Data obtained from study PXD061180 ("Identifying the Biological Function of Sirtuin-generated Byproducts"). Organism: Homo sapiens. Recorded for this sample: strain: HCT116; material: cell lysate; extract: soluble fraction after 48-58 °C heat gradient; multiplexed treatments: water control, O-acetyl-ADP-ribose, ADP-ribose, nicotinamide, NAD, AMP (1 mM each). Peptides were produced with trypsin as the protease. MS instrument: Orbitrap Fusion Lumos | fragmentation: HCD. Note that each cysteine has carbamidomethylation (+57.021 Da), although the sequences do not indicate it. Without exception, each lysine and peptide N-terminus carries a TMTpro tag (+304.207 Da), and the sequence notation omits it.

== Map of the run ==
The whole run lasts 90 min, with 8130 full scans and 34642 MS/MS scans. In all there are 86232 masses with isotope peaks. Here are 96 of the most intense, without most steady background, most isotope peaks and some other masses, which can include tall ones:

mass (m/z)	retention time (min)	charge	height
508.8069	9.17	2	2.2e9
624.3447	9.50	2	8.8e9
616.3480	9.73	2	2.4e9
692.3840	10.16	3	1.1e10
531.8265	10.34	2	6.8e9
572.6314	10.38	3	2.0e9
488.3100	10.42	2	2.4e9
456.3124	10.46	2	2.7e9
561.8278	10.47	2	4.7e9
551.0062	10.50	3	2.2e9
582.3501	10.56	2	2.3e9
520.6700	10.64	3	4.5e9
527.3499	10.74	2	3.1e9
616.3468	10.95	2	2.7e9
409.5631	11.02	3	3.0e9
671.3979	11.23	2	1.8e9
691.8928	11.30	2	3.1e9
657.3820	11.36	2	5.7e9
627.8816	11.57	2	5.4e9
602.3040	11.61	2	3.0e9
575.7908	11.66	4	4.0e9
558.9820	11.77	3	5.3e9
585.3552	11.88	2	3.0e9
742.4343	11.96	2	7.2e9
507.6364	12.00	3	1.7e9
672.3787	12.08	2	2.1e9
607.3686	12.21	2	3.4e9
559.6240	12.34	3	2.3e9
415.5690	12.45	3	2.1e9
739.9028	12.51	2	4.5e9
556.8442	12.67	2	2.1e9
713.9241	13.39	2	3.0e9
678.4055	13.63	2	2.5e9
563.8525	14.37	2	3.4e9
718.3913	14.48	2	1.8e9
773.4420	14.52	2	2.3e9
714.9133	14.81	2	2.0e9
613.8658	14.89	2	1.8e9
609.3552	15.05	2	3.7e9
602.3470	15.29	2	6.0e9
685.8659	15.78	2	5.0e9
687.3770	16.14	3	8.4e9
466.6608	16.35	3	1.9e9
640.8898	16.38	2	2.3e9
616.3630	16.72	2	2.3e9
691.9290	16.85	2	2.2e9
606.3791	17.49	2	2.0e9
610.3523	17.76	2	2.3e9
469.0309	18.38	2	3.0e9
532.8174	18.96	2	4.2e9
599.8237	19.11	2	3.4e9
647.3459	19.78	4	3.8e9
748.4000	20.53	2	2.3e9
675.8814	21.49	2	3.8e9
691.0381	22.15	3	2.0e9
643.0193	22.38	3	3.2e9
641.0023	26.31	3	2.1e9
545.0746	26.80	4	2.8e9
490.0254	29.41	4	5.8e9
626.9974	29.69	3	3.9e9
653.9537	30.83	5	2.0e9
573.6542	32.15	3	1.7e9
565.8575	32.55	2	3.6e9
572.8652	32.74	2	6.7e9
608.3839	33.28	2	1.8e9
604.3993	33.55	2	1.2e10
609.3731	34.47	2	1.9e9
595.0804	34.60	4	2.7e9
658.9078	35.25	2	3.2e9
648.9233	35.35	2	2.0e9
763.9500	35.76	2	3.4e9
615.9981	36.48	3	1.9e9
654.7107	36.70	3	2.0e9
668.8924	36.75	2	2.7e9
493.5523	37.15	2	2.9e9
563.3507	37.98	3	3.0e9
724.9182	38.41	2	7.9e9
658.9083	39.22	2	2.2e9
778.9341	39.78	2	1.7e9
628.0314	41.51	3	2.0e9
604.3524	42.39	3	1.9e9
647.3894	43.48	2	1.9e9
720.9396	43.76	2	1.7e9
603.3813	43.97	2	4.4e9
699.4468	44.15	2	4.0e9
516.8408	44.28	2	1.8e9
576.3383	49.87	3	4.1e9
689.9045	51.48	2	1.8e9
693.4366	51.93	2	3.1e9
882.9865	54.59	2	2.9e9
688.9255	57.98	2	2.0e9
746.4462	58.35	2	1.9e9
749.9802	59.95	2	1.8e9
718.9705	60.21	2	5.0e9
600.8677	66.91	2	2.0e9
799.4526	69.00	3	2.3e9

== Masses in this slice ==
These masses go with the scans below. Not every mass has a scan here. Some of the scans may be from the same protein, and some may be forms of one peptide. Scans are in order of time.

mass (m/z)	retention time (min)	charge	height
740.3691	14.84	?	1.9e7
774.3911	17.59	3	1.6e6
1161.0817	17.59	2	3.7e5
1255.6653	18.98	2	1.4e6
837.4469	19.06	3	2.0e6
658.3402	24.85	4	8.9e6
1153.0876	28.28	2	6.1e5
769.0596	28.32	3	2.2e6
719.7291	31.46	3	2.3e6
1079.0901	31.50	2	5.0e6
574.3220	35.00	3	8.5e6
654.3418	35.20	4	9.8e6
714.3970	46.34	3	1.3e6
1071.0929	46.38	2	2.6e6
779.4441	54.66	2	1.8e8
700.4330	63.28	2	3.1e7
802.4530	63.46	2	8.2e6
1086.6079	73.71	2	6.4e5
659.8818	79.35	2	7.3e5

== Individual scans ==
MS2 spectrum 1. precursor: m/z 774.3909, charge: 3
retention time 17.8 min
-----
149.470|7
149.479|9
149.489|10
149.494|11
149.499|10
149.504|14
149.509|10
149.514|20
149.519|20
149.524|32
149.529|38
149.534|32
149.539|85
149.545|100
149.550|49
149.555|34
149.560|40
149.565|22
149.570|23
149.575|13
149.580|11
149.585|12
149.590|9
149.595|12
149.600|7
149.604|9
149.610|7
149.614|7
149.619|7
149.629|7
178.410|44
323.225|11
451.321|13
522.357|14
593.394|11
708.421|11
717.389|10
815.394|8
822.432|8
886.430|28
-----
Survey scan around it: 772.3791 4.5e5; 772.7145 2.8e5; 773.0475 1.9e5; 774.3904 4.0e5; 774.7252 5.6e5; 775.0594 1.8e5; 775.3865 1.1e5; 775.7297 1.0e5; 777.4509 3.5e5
Assigned peaks: y1 +K 451.321, y2 +A 522.357, y3 +A 593.394, y4 +D 708.421, b4 815.394, b5 +A 886.430, b5-CH4SO 822.432
Call: SM[Oxidation]EFAPSEGAGTQDAAK (high, 90%)

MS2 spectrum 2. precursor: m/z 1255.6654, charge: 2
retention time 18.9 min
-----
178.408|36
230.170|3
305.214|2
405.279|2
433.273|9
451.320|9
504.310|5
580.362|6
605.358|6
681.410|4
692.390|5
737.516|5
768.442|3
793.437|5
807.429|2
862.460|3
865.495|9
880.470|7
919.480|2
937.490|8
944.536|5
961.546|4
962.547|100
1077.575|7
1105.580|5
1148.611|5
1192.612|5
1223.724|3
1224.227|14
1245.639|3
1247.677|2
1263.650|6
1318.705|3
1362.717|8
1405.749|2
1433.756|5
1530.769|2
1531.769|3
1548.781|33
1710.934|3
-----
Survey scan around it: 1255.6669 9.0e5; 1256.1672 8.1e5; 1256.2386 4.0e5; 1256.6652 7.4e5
Assigned peaks: y1 +K 451.320, y2 +E 580.362, y3 +T 681.410, y4 +S 768.442, y5 +P 865.495, y6 +P 962.547, y7 +D 1077.575, y8 +A 1148.611, y9 +V 1247.677, y10 +A 1318.705, y11 +S 1405.749, b1 +Q 433.273, b2 +A 504.310, b3 +T 605.358, b4 +S 692.390, b5 +T 793.437, b6 +S 880.470, b7 +G 937.490, b9 +PA 1105.580, b10 +S 1192.612, b11 +A 1263.650, b12 +V 1362.717, b13 +A 1433.756, b14 +D 1548.781, y6-H2O 944.536, b6-H2O 862.460, b7-H2O 919.480, b11-H2O 1245.639, b14-H2O 1530.769, b14-NH3 1531.769, a1 405.279, cleaved tag 305.214
Call: QATSTSGPASAVADPPSTEK (very high, 99%)

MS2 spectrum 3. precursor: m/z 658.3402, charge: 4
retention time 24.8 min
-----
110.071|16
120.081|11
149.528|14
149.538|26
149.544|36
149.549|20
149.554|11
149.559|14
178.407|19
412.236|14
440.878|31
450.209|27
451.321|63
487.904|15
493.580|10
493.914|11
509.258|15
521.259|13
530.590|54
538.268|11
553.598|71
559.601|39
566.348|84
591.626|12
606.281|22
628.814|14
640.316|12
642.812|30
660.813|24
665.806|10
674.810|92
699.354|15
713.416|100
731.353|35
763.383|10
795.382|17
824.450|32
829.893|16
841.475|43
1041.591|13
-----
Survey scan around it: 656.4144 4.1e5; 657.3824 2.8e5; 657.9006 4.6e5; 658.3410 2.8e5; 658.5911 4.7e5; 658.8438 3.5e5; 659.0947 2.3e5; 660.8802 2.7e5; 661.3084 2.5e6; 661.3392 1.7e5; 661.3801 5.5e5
Assigned peaks: y1 +K 451.321, y2 +D 566.348, y3 +F 713.416, y4 +Q 841.475, y6 +SL 1041.591, b7++ 606.281, b8++ +H 674.810, b8+++ 450.209, b9++ +L 731.353, b9+++ 487.904, b10++ +Q 795.382, b10+++ 530.590, b11+++ +S 559.601, y4-NH3 824.450, y4-H2O++ 412.236, b8-H2O++ 665.806, b11-H2O++ 829.893, imm. H 110.071, imm. F 120.081
Call: ERDEM[Oxidation]ETHLQSLQFDK (very high, 99%)

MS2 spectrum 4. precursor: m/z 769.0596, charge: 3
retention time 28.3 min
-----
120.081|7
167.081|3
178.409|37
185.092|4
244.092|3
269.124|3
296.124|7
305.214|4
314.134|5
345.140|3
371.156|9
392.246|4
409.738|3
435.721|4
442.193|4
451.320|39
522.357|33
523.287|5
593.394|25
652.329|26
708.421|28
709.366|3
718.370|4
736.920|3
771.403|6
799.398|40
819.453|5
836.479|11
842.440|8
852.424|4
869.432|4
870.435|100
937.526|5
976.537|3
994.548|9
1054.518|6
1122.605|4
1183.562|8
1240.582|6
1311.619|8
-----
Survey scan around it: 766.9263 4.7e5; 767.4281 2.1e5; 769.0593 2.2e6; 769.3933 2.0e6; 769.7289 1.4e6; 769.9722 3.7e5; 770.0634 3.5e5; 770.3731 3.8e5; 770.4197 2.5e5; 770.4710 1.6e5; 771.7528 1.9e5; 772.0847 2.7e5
Against scan 1, the neutral mass is about 15.99 Da lighter. The peaks in common include scan 1's y1, y2, y3 and y4. Shifted by that mass: scan 1's b4 to 799.398, b5 to 870.435.
Assigned peaks: y1 +K 451.320, y2 +A 522.357, y3 +A 593.394, y4 +D 708.421, y5 +Q 836.479, y6 +T 937.526, y7 +G 994.548, y9 +GA 1122.605, y12++ +PSE 718.370, b1 +S 392.246, b2 +M 523.287, b3 +E 652.329, b4 +F 799.398, b5 +A 870.435, b7 +PS 1054.518, b8 +E 1183.562, b9 +G 1240.582, b10 +A 1311.619, y5-NH3 819.453, y5-H2O++ 409.738, y7-H2O 976.537, y12-H2O++ 709.366, b5-H2O 852.424, a4 771.403, a5 842.440, internal PS-H2O 167.081, internal PS 185.092, internal QD 244.092, internal PSE-H2O 296.124, internal PSE 314.134, internal TQD 345.140, internal PSEG 371.156, internal PSEGA 442.193, imm. F 120.081, cleaved tag 305.214
Call: SMEFAPSEGAGTQDAAK (very high, 99%)

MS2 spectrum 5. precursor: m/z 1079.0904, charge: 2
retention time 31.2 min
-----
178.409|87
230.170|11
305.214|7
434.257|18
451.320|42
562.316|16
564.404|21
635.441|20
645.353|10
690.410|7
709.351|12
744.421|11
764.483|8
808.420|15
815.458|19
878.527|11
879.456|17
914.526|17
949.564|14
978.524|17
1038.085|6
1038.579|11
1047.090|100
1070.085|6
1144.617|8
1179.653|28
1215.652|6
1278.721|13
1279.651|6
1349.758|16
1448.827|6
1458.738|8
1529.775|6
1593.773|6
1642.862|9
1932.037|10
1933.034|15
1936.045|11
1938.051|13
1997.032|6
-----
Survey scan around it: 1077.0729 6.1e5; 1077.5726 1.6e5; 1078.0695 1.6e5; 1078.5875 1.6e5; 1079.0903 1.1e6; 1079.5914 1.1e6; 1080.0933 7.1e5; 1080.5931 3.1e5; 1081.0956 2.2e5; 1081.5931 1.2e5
Assigned peaks: y1 +K 451.320, y2 +L 564.404, y3 +A 635.441, y4 +E 764.483, y5 +N 878.527, y6 +A 949.564, y8 +TE 1179.653, y9 +V 1278.721, y10 +A 1349.758, y11 +V 1448.827, b1 +E 434.257, b2 +Q 562.316, b3 +M[Oxidation] 709.351, b4 +V 808.420, b5 +A 879.456, b6 +V 978.524, b9 +TEA 1279.651, b12 +NEA 1593.773, b3-CH4SO 645.353, b4-CH4SO 744.421, b5-CH4SO 815.458, b6-CH4SO 914.526, b8-CH4SO 1144.617, b9-CH4SO 1215.652, b11-CH4SO 1458.738, b12-CH4SO 1529.775, b13-CH4SO 1642.862, parent-CH4SO++ 1047.090, parent-H2O++ 1070.085, cleaved tag 305.214
Call: EQM[Oxidation]VAVTEANEALK (very high, 99%)

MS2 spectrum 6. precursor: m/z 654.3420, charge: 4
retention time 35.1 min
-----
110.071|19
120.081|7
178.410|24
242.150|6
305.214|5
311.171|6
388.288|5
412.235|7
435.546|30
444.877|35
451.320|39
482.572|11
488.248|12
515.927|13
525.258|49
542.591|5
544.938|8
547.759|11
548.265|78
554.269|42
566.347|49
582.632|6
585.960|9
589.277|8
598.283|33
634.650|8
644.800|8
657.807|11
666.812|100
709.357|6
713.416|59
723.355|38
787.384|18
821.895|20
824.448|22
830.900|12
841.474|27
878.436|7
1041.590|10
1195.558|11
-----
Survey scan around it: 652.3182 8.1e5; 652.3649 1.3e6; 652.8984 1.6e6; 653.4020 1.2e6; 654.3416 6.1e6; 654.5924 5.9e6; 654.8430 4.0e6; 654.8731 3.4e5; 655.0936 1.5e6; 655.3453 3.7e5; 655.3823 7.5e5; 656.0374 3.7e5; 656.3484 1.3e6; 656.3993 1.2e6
Against scan 3, this peptide measures about 15.99 Da lighter. The peaks in common include scan 3's y1, y2, y3, y4 and y6. Shifted by that mass, divided by the ion's charge: scan 3's b7++ to 598.283, b8++ to 666.812, b8+++ to 444.877, b9++ to 723.355, b9+++ to 482.572.
Assigned peaks: y1 +K 451.320, y2 +D 566.347, y3 +F 713.416, y4 +Q 841.474, y6 +SL 1041.590, b6++ 547.759, b7 +T 1195.558, b7++ 598.283, b8++ +H 666.812, b8+++ 444.877, b9++ +L 723.355, b9+++ 482.572, b10++ +Q 787.384, b10+++ 525.258, b11++ +S 830.900, b11+++ 554.269, b13+++ +LQ 634.650, y4-NH3 824.448, y4-H2O++ 412.235, b7-H2O++ 589.277, b8-H2O++ 657.807, b11-H2O++ 821.895, b12-H2O++ 878.436, internal LQ 242.150, imm. H 110.071, imm. F 120.081, cleaved tag 305.214
Call: ERDEMETHLQSLQFDK (very high, 99%)

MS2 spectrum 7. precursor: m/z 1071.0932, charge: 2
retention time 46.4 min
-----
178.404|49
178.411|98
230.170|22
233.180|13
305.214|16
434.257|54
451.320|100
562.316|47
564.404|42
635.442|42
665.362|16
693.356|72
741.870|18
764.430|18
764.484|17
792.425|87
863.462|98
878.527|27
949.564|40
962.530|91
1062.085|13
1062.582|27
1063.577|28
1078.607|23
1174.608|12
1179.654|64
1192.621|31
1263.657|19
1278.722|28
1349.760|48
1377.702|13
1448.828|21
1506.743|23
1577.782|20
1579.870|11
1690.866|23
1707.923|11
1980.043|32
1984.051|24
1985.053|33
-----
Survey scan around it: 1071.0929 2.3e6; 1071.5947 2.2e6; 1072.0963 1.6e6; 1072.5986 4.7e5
Against scan 5, this peptide measures about 15.99 Da lighter. Shared peaks include that scan's y3, y4, y5, y6, y8, y9, y10 and y11. Shifted by that mass: that scan's b3 to 693.356, b4 to 792.425, b5 to 863.462, b6 to 962.530, b9 to 1263.657.
Assigned peaks: y1 +K 451.320, y2 +L 564.404, y3 +A 635.442, y4 +E 764.484, y5 +N 878.527, y6 +A 949.564, y7 +E 1078.607, y8 +T 1179.654, y9 +V 1278.722, y10 +A 1349.760, y11 +V 1448.828, y12 +M 1579.870, y13 +Q 1707.923, b1 +E 434.257, b2 +Q 562.316, b3 +M 693.356, b4 +V 792.425, b5 +A 863.462, b6 +V 962.530, b7 +T 1063.577, b8 +E 1192.621, b9 +A 1263.657, b10 +N 1377.702, b11 +E 1506.743, b12 +A 1577.782, b13 +L 1690.866, b8-H2O 1174.608, a3 665.362, a4 764.430, parent-H2O++ 1062.085, parent-NH3++ 1062.582, cleaved tag 305.214
Call: EQMVAVTEANEALK (very high, 99%)

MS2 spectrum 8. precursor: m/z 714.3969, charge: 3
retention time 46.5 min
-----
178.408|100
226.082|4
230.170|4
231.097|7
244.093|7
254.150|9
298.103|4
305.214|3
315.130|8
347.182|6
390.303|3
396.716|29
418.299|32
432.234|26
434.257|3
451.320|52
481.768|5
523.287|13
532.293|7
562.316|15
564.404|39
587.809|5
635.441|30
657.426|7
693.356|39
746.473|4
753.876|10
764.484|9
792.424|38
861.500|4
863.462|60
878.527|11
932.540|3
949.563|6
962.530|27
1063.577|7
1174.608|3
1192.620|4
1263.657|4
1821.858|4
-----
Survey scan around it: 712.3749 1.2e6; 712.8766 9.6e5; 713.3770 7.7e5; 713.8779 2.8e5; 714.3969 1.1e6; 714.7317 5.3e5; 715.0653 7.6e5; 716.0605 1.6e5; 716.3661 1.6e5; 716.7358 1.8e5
Same neutral mass as scan 7, in a different charge state and at about the same time. Shared peaks include scan 7's b8, b9, y1, y2, y3, y4, y5 and y6.
Assigned peaks: y1 +K 451.320, y2 +L 564.404, y3 +A 635.441, y4 +E 764.484, y5 +N 878.527, y6 +A 949.563, b1 +E 434.257, b2 +Q 562.316, b3 +M 693.356, b4 +V 792.424, b5 +A 863.462, b6 +V 962.530, b7 +T 1063.577, b8 +E 1192.620, b9 +A 1263.657, y4-H2O 746.473, y5-NH3 861.500, y6-NH3 932.540, b8-H2O 1174.608, internal NE-H2O 226.082, internal TE 231.097, internal NE 244.093, internal EAN 315.130, cleaved tag 305.214
Call: EQMVAVTEANEALK (very high, 99%)

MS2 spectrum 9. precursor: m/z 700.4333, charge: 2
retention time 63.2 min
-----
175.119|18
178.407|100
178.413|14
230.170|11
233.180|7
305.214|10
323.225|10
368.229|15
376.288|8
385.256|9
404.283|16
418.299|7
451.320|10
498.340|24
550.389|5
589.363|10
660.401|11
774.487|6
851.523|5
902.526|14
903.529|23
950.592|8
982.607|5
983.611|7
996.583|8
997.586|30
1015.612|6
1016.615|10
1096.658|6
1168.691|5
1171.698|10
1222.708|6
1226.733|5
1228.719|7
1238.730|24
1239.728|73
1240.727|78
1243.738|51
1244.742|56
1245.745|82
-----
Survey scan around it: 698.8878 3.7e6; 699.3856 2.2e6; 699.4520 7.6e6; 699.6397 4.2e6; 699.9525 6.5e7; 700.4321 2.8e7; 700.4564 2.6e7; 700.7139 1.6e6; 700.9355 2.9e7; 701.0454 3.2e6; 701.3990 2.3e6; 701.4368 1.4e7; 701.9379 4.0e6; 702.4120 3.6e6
Assigned peaks: y1 +R 175.119, y3 +PL 385.256, y4 +L 498.340, y9 996.583, b1 +V 404.283, b3 +GQ 589.363, b4 +A 660.401, b6 +LE 902.526, b7 +L 1015.612, y3-NH3 368.229, a1 376.288, cleaved tag 305.214
Call: VGQALELPLR (very high, 99%)

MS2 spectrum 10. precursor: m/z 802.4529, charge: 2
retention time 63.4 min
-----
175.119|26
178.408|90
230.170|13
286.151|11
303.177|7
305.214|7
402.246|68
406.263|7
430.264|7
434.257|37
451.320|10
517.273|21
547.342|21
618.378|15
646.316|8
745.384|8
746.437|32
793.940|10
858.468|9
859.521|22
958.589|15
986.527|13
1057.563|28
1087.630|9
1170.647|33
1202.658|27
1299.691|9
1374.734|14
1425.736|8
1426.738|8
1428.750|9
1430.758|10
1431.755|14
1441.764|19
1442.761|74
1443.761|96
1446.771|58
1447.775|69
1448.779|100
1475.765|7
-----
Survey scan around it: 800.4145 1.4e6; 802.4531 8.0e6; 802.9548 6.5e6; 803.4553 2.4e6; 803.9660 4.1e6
Assigned peaks: y1 +R 175.119, y2 +Q 303.177, y3 +V 402.246, y4 +D 517.273, y5 +E 646.316, y6 +V 745.384, y7 +L 858.468, y8 +Q 986.527, y9 +A 1057.563, y10 +I 1170.647, b1 +E 434.257, b2 +I 547.342, b3 +A 618.378, b4 +Q 746.437, b5 +L 859.521, b6 +V 958.589, b7 +E 1087.630, b8 +D 1202.658, y2-NH3 286.151, a1 406.263, parent-NH3++ 793.940, cleaved tag 305.214
Call: EIAQLVEDVQR (very high, 99%)

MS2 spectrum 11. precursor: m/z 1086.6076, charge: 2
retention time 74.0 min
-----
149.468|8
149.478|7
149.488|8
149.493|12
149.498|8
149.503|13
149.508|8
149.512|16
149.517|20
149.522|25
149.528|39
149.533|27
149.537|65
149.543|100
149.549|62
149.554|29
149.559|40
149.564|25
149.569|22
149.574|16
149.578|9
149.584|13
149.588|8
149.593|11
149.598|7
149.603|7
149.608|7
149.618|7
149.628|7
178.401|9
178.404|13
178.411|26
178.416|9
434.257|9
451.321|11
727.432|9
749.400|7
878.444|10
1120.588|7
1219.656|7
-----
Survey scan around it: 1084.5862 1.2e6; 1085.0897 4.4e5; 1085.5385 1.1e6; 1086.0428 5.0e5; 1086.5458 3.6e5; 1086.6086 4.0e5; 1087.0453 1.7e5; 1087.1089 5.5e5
Assigned peaks: y1 +K 451.321, y3 +FE 727.432, b1 +E 434.257, b4 +LSD 749.400, b5 +E 878.444
Call: ELSDEIQVQVFEK (high, 90%)

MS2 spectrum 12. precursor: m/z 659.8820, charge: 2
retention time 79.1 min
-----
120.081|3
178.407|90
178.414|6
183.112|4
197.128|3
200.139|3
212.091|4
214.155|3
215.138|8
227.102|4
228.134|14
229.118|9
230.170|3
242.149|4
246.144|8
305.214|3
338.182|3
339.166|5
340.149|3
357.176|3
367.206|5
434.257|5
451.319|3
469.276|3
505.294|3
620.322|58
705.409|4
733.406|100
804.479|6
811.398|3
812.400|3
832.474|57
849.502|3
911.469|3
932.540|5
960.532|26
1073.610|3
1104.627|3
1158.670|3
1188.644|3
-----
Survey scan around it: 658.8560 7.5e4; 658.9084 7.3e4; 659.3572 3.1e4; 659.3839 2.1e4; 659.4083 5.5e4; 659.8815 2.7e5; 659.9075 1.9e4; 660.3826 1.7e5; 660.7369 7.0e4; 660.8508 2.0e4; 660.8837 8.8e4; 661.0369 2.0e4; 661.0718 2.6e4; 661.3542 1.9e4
Assigned peaks: y2 +NL 246.144, b1 +E 434.257, b2 +A 505.294, b3 +D 620.322, b4 +L 733.406, b5 +V 832.474, b6 +Q 960.532, b7 +L 1073.610, y2-H2O 228.134, y2-NH3 229.118, y4-H2O 469.276, a4 705.409, a5 804.479, a6 932.540, internal QL-CO 214.155, internal QL 242.149, cleaved tag 305.214
Call: EADLVQLNL (very high, 99%)

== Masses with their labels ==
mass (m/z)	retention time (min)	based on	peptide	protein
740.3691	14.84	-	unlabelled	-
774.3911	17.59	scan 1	SM[Oxidation]EFAPSEGAGTQDAAK	CUX1
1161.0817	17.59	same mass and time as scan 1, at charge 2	SM[Oxidation]EFAPSEGAGTQDAAK	CUX1
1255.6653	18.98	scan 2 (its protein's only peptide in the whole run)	QATSTSGPASAVADPPSTEK	RSRC1 (rests on one peptide)
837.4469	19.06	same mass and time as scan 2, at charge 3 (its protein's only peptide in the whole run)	QATSTSGPASAVADPPSTEK	RSRC1 (rests on one peptide)
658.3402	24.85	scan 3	ERDEM[Oxidation]ETHLQSLQFDK	GOLGA3
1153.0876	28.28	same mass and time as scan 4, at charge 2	SMEFAPSEGAGTQDAAK	CUX1
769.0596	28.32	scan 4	SMEFAPSEGAGTQDAAK	CUX1
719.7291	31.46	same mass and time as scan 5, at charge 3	EQM[Oxidation]VAVTEANEALK	GOLGA3
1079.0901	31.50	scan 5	EQM[Oxidation]VAVTEANEALK	GOLGA3
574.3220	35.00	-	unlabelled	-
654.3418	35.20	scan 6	ERDEMETHLQSLQFDK	GOLGA3
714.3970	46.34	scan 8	EQMVAVTEANEALK	GOLGA3
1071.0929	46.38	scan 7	EQMVAVTEANEALK	GOLGA3
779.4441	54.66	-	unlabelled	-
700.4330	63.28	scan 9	VGQALELPLR	NUP210
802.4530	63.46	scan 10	EIAQLVEDVQR	CUX1
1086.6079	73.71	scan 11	ELSDEIQVQVFEK	NUP210
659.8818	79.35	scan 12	EADLVQLNL	GOLGA3

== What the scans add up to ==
- Scans 1, 4 and 10: 2 peptides of Homeobox protein cut-like 1 (CUX1, P39880). These scans cover residues 298-308 and 363-379 of its 1505 residues.
- Scans 3, 5, 6, 7, 8 and 12: 3 peptides of Golgin subfamily A member 3 (GOLGA3, Q08378). These scans cover residues 928-957 and 1146-1154 of its 1498 residues.
- Scans 9 and 11: 2 peptides of Nuclear pore membrane glycoprotein 210 (NUP210, Q8TEM1). These scans cover residues 549-558 and 1273-1285 of its 1887 residues.